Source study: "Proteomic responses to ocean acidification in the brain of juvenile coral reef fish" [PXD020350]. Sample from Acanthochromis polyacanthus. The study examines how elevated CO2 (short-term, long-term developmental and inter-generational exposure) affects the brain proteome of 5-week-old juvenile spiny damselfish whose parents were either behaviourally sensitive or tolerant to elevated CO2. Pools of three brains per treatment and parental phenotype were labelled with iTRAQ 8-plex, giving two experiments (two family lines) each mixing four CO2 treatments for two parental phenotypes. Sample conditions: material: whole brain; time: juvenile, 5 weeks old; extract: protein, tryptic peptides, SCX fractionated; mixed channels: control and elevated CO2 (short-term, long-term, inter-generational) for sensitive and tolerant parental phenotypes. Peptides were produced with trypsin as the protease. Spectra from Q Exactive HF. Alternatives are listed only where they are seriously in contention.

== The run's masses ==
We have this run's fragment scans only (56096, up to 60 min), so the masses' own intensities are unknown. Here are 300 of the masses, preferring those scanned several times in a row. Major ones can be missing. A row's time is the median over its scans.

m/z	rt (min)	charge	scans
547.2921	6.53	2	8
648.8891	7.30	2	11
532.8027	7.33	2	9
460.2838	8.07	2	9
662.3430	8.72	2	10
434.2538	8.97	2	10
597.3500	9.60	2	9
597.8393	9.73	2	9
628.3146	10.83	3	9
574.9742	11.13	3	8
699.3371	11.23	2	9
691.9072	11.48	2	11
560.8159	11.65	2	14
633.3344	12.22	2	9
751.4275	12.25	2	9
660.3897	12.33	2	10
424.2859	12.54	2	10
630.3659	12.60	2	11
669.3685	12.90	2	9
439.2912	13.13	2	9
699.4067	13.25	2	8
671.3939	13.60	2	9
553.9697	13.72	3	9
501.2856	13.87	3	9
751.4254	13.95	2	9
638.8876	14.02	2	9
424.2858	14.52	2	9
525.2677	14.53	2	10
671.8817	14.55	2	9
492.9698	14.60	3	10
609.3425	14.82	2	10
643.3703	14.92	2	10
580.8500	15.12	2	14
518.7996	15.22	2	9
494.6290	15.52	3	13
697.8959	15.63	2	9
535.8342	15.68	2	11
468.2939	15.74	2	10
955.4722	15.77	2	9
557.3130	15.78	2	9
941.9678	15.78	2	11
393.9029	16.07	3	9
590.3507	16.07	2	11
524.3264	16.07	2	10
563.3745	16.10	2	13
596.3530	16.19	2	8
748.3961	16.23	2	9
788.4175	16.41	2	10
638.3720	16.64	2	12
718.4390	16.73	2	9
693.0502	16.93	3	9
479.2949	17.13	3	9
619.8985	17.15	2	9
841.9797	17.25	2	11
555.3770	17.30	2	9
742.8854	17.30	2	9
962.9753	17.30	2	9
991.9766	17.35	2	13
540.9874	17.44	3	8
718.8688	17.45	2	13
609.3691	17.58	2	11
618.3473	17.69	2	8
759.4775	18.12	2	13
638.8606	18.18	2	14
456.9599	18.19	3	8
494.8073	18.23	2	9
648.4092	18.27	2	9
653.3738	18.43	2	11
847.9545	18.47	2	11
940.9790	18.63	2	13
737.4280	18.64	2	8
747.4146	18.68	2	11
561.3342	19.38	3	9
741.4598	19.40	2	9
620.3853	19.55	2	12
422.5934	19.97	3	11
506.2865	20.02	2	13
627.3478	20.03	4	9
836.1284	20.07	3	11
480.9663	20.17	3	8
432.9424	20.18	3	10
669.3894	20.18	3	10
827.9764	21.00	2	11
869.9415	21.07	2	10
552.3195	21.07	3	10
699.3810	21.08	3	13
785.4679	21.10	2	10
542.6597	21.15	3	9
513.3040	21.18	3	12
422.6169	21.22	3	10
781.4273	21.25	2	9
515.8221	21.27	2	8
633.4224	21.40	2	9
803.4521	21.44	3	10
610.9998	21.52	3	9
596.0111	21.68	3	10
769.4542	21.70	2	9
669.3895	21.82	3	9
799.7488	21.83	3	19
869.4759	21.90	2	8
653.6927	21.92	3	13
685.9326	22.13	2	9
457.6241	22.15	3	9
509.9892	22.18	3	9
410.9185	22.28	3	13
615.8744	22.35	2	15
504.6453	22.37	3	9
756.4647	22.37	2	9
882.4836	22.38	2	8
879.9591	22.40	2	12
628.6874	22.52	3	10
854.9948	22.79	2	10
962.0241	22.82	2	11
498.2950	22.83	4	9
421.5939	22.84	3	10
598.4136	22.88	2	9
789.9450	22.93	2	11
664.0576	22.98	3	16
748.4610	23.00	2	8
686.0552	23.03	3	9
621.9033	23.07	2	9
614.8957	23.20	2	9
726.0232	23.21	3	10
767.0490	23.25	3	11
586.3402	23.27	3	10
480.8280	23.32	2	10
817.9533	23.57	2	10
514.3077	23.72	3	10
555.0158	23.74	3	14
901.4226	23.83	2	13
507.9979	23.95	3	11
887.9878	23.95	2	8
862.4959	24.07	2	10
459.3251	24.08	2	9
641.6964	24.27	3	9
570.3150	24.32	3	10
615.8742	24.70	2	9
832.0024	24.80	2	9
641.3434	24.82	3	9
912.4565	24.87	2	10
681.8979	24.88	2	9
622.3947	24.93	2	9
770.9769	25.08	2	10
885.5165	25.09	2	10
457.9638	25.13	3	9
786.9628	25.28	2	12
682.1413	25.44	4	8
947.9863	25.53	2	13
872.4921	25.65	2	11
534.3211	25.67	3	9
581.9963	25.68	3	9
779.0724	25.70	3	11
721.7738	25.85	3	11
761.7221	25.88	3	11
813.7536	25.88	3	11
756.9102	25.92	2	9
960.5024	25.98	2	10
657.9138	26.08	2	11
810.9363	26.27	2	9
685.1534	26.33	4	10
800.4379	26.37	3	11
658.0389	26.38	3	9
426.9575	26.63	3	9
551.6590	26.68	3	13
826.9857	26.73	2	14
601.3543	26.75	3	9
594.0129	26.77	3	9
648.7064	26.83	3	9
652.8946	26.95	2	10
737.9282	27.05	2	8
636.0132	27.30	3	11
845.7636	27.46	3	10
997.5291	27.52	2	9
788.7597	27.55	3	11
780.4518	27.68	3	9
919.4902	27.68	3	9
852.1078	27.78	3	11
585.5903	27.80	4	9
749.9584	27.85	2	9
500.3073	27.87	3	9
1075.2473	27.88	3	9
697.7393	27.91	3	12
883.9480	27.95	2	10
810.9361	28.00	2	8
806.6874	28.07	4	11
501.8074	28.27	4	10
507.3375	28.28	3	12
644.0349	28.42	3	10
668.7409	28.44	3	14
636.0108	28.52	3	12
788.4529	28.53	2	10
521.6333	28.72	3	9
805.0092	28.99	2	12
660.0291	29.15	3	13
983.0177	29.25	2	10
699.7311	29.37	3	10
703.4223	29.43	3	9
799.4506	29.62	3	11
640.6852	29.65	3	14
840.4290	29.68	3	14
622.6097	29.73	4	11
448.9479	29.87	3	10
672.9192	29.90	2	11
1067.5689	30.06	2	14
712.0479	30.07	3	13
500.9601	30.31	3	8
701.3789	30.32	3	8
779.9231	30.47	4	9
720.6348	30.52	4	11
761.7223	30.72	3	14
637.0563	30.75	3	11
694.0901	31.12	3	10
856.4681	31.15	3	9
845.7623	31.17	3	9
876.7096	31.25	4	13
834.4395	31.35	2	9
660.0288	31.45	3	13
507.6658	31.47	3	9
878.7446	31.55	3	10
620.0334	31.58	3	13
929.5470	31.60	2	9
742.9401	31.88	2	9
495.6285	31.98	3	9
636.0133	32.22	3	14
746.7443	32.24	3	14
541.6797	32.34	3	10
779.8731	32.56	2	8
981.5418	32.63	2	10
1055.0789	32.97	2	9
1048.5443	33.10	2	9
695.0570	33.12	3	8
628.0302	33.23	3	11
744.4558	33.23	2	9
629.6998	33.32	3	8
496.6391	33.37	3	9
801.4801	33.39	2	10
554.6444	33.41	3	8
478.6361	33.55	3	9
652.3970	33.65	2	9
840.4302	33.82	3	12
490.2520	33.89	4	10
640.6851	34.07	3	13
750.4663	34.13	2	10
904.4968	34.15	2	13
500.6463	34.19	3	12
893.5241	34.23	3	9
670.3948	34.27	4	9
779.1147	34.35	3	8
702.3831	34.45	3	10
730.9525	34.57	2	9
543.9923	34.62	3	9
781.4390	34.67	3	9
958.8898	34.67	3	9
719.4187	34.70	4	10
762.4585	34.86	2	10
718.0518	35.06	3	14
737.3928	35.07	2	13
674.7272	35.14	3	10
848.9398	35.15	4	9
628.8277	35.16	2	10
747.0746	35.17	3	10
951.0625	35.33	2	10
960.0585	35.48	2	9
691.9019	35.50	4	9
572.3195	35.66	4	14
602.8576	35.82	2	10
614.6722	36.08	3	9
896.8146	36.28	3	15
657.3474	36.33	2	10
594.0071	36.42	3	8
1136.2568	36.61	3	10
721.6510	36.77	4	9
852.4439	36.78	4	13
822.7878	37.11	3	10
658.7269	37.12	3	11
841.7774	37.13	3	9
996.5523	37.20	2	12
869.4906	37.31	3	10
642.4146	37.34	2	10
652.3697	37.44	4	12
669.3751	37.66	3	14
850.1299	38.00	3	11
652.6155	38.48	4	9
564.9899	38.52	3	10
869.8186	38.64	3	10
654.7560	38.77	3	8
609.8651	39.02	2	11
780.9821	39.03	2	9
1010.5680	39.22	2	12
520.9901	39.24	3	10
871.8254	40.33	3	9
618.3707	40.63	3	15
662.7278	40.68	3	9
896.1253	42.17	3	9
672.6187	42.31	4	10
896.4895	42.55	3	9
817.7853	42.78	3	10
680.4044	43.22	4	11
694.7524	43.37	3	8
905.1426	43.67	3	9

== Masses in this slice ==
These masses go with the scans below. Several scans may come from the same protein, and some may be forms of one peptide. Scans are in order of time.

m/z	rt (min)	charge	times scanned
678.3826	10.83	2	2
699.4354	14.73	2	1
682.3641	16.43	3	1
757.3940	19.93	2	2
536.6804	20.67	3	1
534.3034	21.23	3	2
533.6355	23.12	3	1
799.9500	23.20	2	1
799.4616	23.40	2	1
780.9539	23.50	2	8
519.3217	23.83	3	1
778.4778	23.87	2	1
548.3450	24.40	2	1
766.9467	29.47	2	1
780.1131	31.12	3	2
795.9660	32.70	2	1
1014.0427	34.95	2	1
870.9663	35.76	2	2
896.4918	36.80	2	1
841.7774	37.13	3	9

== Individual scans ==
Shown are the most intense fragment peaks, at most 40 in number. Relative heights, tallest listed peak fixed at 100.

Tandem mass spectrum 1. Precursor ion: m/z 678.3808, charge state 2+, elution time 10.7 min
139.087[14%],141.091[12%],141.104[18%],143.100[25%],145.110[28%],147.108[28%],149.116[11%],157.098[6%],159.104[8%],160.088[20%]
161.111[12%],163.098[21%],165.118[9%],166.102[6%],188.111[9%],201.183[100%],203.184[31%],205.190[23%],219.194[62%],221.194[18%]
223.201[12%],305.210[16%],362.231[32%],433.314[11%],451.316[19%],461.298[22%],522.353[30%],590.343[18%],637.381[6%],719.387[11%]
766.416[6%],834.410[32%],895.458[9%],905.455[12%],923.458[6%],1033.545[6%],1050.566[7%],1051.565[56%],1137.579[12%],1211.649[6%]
Suggested sequence: (+304.21)-GVEEDAK(+304.21)
Confidence: near certain, 99%
From: Myosin VAa (A0A3Q1FN28)
Peak labels:
305.210,tag ion
362.231,b1
433.314,a2
451.316,y1
461.298,b2
522.353,y2
590.343,b3
637.381,y3
719.387,b4
766.416,y4
834.410,b5
895.458,y5
905.455,b6

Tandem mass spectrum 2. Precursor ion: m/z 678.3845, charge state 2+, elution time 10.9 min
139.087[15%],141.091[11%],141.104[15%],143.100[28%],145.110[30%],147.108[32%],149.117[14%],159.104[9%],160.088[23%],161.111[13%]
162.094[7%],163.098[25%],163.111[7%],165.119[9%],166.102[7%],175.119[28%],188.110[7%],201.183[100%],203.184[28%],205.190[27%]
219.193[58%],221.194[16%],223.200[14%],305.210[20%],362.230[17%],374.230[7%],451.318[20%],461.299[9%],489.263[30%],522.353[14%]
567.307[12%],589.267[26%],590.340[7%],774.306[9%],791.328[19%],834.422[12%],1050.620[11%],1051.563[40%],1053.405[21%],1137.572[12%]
The same precursor as scan 1 and at about the same time. Shared peaks include that scan's b1, b2, b3, b5, y1 and y2.
Suggested sequence: (+304.21)-GVEEDAK(+304.21)
Confidence: very likely, 90%
From: Myosin VAa (A0A3Q1FN28)
Peak labels:
305.210,tag ion
362.230,b1
451.318,y1
461.299,b2
489.263,y6-NH3^2
522.353,y2
590.340,b3
834.422,b5

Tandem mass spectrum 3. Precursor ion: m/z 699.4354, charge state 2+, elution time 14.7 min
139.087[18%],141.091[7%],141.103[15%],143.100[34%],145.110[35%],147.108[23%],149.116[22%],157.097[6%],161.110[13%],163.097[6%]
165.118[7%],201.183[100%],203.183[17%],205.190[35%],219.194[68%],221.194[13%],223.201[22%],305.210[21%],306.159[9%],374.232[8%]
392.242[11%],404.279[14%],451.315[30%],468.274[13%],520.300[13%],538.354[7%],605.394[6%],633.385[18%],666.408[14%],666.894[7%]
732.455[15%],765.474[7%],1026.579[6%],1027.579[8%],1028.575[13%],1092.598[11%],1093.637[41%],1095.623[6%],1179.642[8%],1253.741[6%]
Suggested sequence: (+304.21)-SQLVSQK(+304.21)
Confidence: very likely, 90%
From: Myosin VAa (A0A3Q1FN28)
Peak labels:
305.210,tag ion
374.232,y4-H2O^2
392.242,b1
451.315,y1
520.300,b2
605.394,a3
633.385,b3
666.408,y3
732.455,b4
765.474,y4

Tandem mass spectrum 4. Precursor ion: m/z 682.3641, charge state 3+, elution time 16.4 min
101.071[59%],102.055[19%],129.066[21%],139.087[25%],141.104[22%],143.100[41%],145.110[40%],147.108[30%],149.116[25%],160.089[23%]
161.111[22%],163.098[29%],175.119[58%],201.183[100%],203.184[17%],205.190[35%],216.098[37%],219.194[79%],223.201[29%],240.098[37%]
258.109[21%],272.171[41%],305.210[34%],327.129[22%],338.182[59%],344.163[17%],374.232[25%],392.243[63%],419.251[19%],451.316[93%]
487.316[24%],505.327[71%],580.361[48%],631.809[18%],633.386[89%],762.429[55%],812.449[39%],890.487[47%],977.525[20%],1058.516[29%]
Suggested sequence: (+304.21)-SIQEQSQQMTEK(+304.21)
Confidence: near certain, 99%
From: Myosin VAa (A0A3Q1FN28)
Peak labels:
101.071,Imm-Q
102.055,Imm-E
305.210,tag ion
392.243,b1
451.316,y1
487.316,b2-H2O
505.327,b2
580.361,y2
633.386,b3
762.429,b4
812.449,y4
890.487,b5
977.525,b6

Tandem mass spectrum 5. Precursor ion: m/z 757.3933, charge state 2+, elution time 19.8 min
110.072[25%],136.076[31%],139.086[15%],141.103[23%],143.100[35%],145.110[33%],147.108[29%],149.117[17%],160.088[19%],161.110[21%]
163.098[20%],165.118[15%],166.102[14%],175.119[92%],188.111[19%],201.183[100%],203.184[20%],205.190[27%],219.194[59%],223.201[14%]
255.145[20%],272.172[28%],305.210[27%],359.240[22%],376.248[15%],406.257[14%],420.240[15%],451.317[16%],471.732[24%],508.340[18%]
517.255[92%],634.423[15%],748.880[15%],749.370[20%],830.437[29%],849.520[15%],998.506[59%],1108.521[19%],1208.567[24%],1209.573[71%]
Suggested sequence: (+304.21)-TYDNEVEALR
Confidence: very likely, 90%
From: Myosin VAa (A0A3Q1FN28)
Peak labels:
136.076,Imm-Y
175.119,y1
305.210,tag ion
359.240,y3
406.257,b1
748.880,prec-NH3^2
830.437,y7
1108.521,y9
1208.567,b8-H2O

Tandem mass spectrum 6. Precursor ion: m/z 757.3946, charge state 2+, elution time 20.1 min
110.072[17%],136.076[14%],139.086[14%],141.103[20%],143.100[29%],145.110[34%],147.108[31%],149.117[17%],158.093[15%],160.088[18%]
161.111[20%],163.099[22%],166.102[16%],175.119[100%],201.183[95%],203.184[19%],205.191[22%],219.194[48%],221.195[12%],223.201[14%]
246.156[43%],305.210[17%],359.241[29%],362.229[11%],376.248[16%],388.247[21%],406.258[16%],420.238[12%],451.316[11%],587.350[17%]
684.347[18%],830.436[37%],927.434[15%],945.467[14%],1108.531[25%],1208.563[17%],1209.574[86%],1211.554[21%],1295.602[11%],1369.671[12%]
Same precursor as scan 5 and at about the same time. Shared peaks include scan 5's b1, y1, y3, y7 and y9.
Suggested sequence: (+304.21)-TYDNEVEALR
Confidence: near certain, 99%
From: Myosin VAa (A0A3Q1FN28)
Peak labels:
136.076,Imm-Y
158.093,y1-NH3
175.119,y1
305.210,tag ion
359.241,y3
406.258,b1
587.350,y5
684.347,b3
830.436,y7
927.434,b5
945.467,y8
1108.531,y9
1208.563,b8-H2O
1209.574,b8-NH3

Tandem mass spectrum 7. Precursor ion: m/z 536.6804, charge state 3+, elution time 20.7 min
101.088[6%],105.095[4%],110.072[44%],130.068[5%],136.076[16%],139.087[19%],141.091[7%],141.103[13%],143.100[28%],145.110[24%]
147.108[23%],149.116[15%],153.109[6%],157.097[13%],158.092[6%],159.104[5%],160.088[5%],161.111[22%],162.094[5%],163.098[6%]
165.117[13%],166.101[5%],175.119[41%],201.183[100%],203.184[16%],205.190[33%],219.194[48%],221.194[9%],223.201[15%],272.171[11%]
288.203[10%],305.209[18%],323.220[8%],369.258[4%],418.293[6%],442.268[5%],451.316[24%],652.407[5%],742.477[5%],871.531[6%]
Suggested sequence: (+304.21)-K(+304.21)EEVLILR
Confidence: likely, 75%
Close rivals: (+304.21)-K(+304.21)EEVLLLR [long shot, 15%]
From: Myosin VAa (A0A3Q1FN28)
Peak labels under the best match:
158.092,y1-NH3
175.119,y1
288.203,y2
305.209,tag ion
369.258,b1^2
652.407,b6-NH3^2
742.477,y6
871.531,y7

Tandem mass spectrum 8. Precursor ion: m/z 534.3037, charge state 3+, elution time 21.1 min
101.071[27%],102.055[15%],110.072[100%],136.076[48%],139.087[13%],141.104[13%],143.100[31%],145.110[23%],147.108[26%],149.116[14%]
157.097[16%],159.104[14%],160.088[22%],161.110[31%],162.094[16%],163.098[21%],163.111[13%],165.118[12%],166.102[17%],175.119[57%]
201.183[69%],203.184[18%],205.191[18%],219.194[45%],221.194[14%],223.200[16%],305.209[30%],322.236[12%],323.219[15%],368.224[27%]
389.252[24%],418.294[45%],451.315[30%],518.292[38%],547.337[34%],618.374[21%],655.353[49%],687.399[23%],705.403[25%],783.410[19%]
Suggested sequence: (+304.21)-IEASLQHEITR
Confidence: near certain, 99%
From: Myosin VAa (A0A3Q1FN28)
Peak labels:
101.071,Imm-Q
102.055,Imm-E
110.072,Imm-H
175.119,y1
305.209,tag ion
389.252,y3
418.294,b1
518.292,y4
547.337,b2
618.374,b3
655.353,y5
687.399,b4-H2O
705.403,b4
783.410,y6

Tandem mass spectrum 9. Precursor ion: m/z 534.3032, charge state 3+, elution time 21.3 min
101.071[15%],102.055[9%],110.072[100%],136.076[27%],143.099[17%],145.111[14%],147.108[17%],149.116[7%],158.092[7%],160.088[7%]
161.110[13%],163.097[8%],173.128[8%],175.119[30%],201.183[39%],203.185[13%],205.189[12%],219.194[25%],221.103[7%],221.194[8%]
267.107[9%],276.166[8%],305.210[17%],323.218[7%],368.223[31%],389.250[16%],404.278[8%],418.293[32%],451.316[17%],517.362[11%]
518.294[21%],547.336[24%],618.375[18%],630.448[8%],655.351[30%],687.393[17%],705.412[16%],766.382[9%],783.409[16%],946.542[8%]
The same precursor as scan 8 and at about the same time. The peaks in common include that scan's b2, b3, b4, y1, y3, y4, y5 and y6.
Suggested sequence: (+304.21)-IEASLQHEITR
Confidence: near certain, 99%
From: Myosin VAa (A0A3Q1FN28)
Peak labels:
101.071,Imm-Q
102.055,Imm-E
110.072,Imm-H
158.092,y1-NH3
175.119,y1
267.107,HE internal
276.166,y2
305.210,tag ion
389.250,y3
418.293,b1
518.294,y4
547.336,b2
618.375,b3
655.351,y5
687.393,b4-H2O
705.412,b4
766.382,y6-NH3
783.409,y6
946.542,b6

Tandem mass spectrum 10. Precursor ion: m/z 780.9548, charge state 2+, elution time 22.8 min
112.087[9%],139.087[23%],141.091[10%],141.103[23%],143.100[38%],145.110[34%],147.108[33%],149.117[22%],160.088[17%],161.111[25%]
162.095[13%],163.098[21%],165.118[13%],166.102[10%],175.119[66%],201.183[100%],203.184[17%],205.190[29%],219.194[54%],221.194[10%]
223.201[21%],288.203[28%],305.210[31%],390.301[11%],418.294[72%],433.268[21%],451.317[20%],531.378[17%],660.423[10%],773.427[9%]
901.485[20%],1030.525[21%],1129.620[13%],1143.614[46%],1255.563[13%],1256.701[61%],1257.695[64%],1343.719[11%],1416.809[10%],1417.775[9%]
Suggested sequence: (+304.21)-LLEQQLQTQR
Confidence: near certain, 99%
From: Myosin VAa (A0A3Q1FN28)
Peak labels:
112.087,Imm-R-NH3
175.119,y1
390.301,a1
418.294,b1
531.378,b2
660.423,b3
773.427,y6
901.485,y7
1030.525,y8
1143.614,y9

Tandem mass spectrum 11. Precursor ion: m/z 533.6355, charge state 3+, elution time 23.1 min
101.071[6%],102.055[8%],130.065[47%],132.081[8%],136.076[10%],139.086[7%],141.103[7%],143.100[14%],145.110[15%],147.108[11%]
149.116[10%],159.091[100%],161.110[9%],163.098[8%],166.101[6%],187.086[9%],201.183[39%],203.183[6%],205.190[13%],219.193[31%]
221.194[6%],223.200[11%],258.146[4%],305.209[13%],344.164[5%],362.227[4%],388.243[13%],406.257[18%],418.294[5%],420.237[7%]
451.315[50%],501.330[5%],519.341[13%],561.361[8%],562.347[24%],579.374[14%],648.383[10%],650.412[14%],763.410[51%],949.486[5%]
Suggested sequence: (+304.21)-TIEDWAQK(+304.21)
Confidence: near certain, 99%
From: Myosin VAa (A0A3Q1FN28)
Peak labels:
101.071,Imm-Q
102.055,Imm-E
159.091,Imm-W
305.209,tag ion
406.257,b1
451.315,y1
501.330,b2-H2O
519.341,b2
561.361,y2-H2O
562.347,y2-NH3
579.374,y2
648.383,b3
650.412,y3
763.410,b4
949.486,b5

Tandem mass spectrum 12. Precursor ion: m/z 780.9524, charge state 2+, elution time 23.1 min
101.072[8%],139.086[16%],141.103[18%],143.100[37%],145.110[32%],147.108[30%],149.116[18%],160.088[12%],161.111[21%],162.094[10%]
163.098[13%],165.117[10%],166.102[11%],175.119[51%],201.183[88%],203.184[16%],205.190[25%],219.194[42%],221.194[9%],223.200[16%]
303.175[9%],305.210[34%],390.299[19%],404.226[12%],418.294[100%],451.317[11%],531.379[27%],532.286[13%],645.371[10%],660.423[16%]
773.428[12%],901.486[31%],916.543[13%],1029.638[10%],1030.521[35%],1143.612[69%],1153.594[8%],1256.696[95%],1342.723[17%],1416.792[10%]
The same precursor as scan 10 and at about the same time. The peaks in common include that scan's b1, b2, b3, y1, y6, y7, y8 and y9.
Suggested sequence: (+304.21)-LLEQQLQTQR
Confidence: near certain, 99%
From: Myosin VAa (A0A3Q1FN28)
Peak labels:
101.072,Imm-Q
175.119,y1
303.175,y2
390.299,a1
404.226,y3
418.294,b1
531.379,b2
532.286,y4
645.371,y5
660.423,b3
773.428,y6
901.486,y7
916.543,b5
1029.638,b6
1030.521,y8
1143.612,y9

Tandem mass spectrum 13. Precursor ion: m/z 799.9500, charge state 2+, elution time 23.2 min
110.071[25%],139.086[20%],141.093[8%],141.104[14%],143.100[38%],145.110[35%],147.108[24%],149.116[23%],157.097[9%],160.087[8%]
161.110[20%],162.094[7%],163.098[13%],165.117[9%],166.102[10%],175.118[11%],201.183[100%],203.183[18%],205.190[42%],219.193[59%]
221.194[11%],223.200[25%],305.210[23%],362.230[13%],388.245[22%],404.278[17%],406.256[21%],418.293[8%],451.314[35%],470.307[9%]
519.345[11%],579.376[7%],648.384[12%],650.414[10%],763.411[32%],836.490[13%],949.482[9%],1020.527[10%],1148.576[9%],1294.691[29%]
The same neutral mass as scan 11, at another charge and at about the same time. Recurring here: scan 11's b1, b2, b3, b4, b5, y1, y2 and y3.
Suggested sequence: (+304.21)-TIEDWAQK(+304.21)
Confidence: near certain, 99%
From: Myosin VAa (A0A3Q1FN28)
Peak labels:
305.210,tag ion
406.256,b1
451.314,y1
519.345,b2
579.376,y2
648.384,b3
650.414,y3
763.411,b4
836.490,y4
949.482,b5
1020.527,b6
1148.576,b7

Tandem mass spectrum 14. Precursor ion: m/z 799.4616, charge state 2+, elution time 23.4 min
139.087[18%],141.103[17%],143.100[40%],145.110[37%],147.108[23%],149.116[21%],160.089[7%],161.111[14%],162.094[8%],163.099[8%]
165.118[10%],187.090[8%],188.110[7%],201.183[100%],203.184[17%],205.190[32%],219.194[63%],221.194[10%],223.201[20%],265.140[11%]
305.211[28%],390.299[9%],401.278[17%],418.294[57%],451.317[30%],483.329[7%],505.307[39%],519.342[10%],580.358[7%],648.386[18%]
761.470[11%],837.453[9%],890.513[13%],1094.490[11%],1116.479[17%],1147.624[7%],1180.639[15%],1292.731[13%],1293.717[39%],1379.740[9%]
Suggested sequence: (+304.21)-LTELEQEK(+304.21)
Confidence: near certain, 99%
From: Myosin VAa (A0A3Q1FN28)
Peak labels:
305.211,tag ion
390.299,a1
418.294,b1
451.317,y1
519.342,b2
580.358,y2
648.386,b3
761.470,b4
837.453,y4
890.513,b5
1147.624,b7
1180.639,y7

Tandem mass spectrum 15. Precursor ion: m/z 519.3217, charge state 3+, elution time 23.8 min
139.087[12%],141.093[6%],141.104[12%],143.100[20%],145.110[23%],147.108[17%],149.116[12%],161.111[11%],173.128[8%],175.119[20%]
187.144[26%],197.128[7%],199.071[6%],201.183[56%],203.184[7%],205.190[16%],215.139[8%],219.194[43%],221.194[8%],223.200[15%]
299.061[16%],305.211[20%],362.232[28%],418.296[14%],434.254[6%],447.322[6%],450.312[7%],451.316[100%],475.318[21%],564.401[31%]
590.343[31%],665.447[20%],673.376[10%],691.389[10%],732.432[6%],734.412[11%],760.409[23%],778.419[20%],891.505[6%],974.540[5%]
Suggested sequence: (+304.21)-GIDTSLTLK(+304.21)
Confidence: near certain, 99%
From: Myosin VAa (A0A3Q1FN28)
Peak labels:
187.144,LT-CO internal
197.128,LT-H2O internal
215.139,LT internal
305.211,tag ion
362.232,b1
447.322,a2
451.316,y1
475.318,b2
564.401,y2
590.343,b3
665.447,y3
673.376,b4-H2O
691.389,b4
760.409,b5-H2O
778.419,b5
891.505,b6
974.540,b7-H2O

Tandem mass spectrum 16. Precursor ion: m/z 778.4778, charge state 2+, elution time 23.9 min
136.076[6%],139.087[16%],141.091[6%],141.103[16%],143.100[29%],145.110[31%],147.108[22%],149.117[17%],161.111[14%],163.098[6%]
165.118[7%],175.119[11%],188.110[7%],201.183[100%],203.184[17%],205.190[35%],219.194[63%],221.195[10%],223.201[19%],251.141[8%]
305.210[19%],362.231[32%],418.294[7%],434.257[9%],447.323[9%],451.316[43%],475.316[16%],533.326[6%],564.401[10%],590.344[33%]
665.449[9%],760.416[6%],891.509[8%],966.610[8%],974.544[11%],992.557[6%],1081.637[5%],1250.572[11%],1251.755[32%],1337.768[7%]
The same neutral mass as scan 15, in a different charge state and at about the same time. Shared peaks include scan 15's b1, b2, b3, b6, y1, y2 and y3.
Suggested sequence: (+304.21)-GIDTSLTLK(+304.21)
Confidence: near certain, 99%
From: Myosin VAa (A0A3Q1FN28)
Peak labels:
305.210,tag ion
362.231,b1
447.323,a2
451.316,y1
475.316,b2
564.401,y2
590.344,b3
665.449,y3
760.416,b5-H2O
891.509,b6
966.610,y6
974.544,b7-H2O
992.557,b7
1081.637,y7

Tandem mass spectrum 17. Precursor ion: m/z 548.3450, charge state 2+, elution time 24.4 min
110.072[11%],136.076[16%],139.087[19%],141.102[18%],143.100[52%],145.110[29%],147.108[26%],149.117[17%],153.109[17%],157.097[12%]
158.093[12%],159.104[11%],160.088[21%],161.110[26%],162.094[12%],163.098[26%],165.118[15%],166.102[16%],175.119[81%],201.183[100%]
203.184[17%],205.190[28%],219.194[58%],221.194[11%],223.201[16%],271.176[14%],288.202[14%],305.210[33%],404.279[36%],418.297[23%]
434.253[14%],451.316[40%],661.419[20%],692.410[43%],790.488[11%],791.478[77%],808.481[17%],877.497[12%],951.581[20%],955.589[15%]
Suggested sequence: (+304.21)-VSVAFIR
Confidence: near certain, 99%
From: Myosin VAa (A0A3Q1FN28)
Peak labels:
158.093,y1-NH3
175.119,y1
271.176,y2-NH3
288.202,y2
305.210,tag ion
404.279,b1
661.419,b4
692.410,y6
808.481,b5

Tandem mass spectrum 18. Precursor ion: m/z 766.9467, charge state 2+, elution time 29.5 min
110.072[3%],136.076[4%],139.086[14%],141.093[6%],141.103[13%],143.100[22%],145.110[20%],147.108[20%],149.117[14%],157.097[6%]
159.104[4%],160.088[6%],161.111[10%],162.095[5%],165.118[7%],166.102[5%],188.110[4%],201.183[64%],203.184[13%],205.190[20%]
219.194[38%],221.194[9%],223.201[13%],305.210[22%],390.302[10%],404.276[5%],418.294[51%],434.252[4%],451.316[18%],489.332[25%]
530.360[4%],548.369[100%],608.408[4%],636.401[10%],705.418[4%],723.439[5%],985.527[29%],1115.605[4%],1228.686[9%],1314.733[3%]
Suggested sequence: (+304.21)-LAFSFDPK(+304.21)
Confidence: near certain, 99%
From: Myosin VAa (A0A3Q1FN28)
Peak labels:
305.210,tag ion
390.302,a1
418.294,b1
451.316,y1
489.332,b2
530.360,y2-H2O
548.369,y2
608.408,a3
636.401,b3
705.418,b4-H2O
723.439,b4
985.527,b6
1115.605,y7

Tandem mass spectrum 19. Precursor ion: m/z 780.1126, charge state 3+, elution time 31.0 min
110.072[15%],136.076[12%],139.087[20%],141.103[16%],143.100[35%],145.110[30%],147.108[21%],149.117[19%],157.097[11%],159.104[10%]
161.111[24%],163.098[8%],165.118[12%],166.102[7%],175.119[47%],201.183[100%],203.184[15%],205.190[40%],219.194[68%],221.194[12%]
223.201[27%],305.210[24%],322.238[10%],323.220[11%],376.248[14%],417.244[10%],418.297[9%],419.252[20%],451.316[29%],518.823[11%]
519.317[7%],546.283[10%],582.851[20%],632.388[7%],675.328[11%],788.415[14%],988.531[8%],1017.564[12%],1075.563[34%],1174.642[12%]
Suggested sequence: (+304.21)-NK(+304.21)ANQVSSLLEELER
Confidence: near certain, 99%
From: Myosin VAa (A0A3Q1FN28)
Peak labels:
175.119,y1
305.210,tag ion
417.244,y3
419.252,b1
518.823,b4^2
546.283,y4
582.851,b5^2
632.388,b6^2
675.328,y5
788.415,y6
988.531,y8
1075.563,y9
1174.642,y10

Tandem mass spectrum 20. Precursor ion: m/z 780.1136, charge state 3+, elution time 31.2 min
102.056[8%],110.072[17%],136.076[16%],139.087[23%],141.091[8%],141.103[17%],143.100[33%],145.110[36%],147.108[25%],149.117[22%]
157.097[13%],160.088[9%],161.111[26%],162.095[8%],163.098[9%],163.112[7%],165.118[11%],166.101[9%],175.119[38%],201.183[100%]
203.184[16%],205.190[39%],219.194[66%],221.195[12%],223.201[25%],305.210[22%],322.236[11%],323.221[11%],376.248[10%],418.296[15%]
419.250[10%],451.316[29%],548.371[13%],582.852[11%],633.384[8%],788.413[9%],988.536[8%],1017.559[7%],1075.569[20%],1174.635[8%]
The same precursor as scan 19 and at about the same time. Recurring here: scan 19's b1, b5^2, y1, y6, y8, y9 and y10.
Suggested sequence: (+304.21)-NK(+304.21)ANQVSSLLEELER
Confidence: very likely, 90%
From: Myosin VAa (A0A3Q1FN28)
Peak labels:
102.056,Imm-E
175.119,y1
305.210,tag ion
419.250,b1
582.852,b5^2
788.413,y6
988.536,y8
1075.569,y9
1174.635,y10

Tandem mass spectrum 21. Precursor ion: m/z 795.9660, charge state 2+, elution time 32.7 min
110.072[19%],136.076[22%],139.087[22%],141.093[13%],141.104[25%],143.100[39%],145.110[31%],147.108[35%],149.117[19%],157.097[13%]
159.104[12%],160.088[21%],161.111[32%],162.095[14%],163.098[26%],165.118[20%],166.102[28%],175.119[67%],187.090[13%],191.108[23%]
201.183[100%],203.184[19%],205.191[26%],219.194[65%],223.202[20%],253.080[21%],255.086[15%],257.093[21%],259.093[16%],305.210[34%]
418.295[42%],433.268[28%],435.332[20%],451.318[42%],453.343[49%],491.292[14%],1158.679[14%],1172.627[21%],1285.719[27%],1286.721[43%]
Suggested sequence: (+304.21)-QAAALAMQTILR
Confidence: toss-up, 60%
From: Myosin VAa (A0A3Q1FN28), if the peptide is right
Peak labels:
175.119,y1
305.210,tag ion
433.268,b1
1158.679,y11
1172.627,b9-H2O
1285.719,b10-H2O
1286.721,b10-NH3

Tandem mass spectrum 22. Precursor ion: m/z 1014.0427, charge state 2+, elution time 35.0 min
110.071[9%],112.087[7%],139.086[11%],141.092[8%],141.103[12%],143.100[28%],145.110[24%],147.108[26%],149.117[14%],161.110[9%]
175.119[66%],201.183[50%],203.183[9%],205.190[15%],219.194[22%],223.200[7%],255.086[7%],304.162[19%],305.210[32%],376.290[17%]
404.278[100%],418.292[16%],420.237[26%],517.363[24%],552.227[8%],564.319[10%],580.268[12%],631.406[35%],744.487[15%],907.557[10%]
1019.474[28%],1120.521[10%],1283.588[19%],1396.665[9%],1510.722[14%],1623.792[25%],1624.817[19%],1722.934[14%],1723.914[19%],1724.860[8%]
Suggested sequence: (+304.21)-VLNLYTPVNEFEER
Confidence: near certain, 99%
From: Myosin VAa (A0A3Q1FN28)
Peak labels:
112.087,Imm-R-NH3
175.119,y1
304.162,y2
305.210,tag ion
376.290,a1
404.278,b1
517.363,b2
580.268,y4
631.406,b3
744.487,b4
907.557,b5
1019.474,y8
1120.521,y9
1283.588,y10
1396.665,y11
1510.722,y12
1623.792,y13
1723.914,b12

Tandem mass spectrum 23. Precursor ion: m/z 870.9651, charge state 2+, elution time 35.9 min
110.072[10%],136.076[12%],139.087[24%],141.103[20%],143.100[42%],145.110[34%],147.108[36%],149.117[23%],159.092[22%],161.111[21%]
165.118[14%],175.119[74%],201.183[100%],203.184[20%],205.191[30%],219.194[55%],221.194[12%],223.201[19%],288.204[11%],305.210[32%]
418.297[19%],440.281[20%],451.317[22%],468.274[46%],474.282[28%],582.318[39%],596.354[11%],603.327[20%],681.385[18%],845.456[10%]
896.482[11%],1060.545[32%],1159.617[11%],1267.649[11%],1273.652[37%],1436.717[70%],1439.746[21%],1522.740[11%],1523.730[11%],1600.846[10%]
Suggested sequence: (+304.21)-YNVSQLEEWLR
Confidence: near certain, 99%
From: Myosin VAa (A0A3Q1FN28)
Peak labels:
136.076,Imm-Y
159.092,Imm-W
175.119,y1
288.204,y2
305.210,tag ion
440.281,a1
468.274,b1
474.282,y3
582.318,b2
603.327,y4
681.385,b3
845.456,y6
896.482,b5
1060.545,y8
1159.617,y9
1267.649,b8
1273.652,y10
1436.717,b9-NH3

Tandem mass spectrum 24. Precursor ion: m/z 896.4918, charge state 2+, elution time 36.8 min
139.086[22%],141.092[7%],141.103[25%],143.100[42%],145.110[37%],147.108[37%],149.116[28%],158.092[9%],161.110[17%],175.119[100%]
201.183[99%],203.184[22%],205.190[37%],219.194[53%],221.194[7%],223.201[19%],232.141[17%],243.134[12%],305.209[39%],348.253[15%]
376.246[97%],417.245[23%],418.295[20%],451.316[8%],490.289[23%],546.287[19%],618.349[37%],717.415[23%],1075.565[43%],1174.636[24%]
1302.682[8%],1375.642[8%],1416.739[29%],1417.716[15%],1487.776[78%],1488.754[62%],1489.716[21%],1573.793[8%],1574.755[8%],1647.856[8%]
Compared with scan 19, this peptide measures about 546.35 Da lighter. The peaks in common include scan 19's y1, y3, y4, y9 and y10.
Suggested sequence: (+304.21)-ANQVSSLLEELER
Confidence: near certain, 99%
From: Myosin VAa (A0A3Q1FN28)
Peak labels:
158.092,y1-NH3
175.119,y1
348.253,a1
376.246,b1
417.245,y3
490.289,b2
546.287,y4
618.349,b3
717.415,b4
1075.565,y9
1174.636,y10
1302.682,y11
1416.739,y12

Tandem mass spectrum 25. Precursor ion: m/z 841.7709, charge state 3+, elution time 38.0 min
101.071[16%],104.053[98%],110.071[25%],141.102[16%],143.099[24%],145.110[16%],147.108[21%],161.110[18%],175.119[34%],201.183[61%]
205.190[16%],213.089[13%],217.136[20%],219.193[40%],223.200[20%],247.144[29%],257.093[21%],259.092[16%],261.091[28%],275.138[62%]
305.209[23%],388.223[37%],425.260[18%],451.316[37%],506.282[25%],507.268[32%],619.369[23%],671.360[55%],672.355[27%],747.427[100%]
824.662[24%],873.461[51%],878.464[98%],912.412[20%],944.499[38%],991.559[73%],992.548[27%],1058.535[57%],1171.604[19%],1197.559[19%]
Suggested sequence: (+304.21)-NSLQMLMETLNATTPHYVR
Confidence: near certain, 99%
From: Myosin VAa (A0A3Q1FN28)
Peak labels:
101.071,Imm-Q
104.053,Imm-M
110.071,Imm-H
175.119,y1
261.091,ME internal
305.209,tag ion
506.282,b2
619.369,b3
671.360,y5
747.427,b4
873.461,y7
878.464,b5
944.499,y8
991.559,b6
1058.535,y9
1171.604,y10

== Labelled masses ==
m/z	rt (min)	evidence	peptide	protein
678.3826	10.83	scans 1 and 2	(+304.21)-GVEEDAK(+304.21)	Myosin VAa (A0A3Q1FN28)
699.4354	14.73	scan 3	(+304.21)-SQLVSQK(+304.21)	Myosin VAa (A0A3Q1FN28)
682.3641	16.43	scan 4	(+304.21)-SIQEQSQQMTEK(+304.21)	Myosin VAa (A0A3Q1FN28)
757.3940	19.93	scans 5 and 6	(+304.21)-TYDNEVEALR	Myosin VAa (A0A3Q1FN28)
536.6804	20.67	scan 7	(+304.21)-K(+304.21)EEVLILR (I or L uncertain)	Myosin VAa (A0A3Q1FN28)
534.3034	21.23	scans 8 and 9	(+304.21)-IEASLQHEITR	Myosin VAa (A0A3Q1FN28)
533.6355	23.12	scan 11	(+304.21)-TIEDWAQK(+304.21)	Myosin VAa (A0A3Q1FN28)
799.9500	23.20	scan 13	(+304.21)-TIEDWAQK(+304.21)	Myosin VAa (A0A3Q1FN28)
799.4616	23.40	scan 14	(+304.21)-LTELEQEK(+304.21)	Myosin VAa (A0A3Q1FN28)
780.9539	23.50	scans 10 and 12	(+304.21)-LLEQQLQTQR	Myosin VAa (A0A3Q1FN28)
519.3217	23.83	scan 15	(+304.21)-GIDTSLTLK(+304.21)	Myosin VAa (A0A3Q1FN28)
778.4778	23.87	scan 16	(+304.21)-GIDTSLTLK(+304.21)	Myosin VAa (A0A3Q1FN28)
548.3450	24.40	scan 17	(+304.21)-VSVAFIR	Myosin VAa (A0A3Q1FN28)
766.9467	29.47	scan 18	(+304.21)-LAFSFDPK(+304.21)	Myosin VAa (A0A3Q1FN28)
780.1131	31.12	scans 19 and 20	(+304.21)-NK(+304.21)ANQVSSLLEELER	Myosin VAa (A0A3Q1FN28)
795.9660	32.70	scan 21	(+304.21)-QAAALAMQTILR (uncertain)	Myosin VAa (A0A3Q1FN28), if the peptide is right
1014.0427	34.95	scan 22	(+304.21)-VLNLYTPVNEFEER	Myosin VAa (A0A3Q1FN28)
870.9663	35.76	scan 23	(+304.21)-YNVSQLEEWLR	Myosin VAa (A0A3Q1FN28)
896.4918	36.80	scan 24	(+304.21)-ANQVSSLLEELER	Myosin VAa (A0A3Q1FN28)
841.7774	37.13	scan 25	(+304.21)-NSLQMLMETLNATTPHYVR	Myosin VAa (A0A3Q1FN28)

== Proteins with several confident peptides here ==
- Scans 1, 2, 3, 4, 5, 6, 7, 8, 9, 10, 11, 12, 13, 14, 15, 16, 17, 18, 19, 20, 22, 23, 24 and 25: 17 peptides of Myosin VAa (A0A3Q1FN28). These scans cover residues 639-657, 666-673, 971-992, 1006-1013, 1042-1053, 1144-1152, 1157-1164, 1259-1273, 1313-1322, 1324-1333, 1362-1372, 1687-1697 and 1748-1768 of its 1821 residues. Scan 21 may belong here too.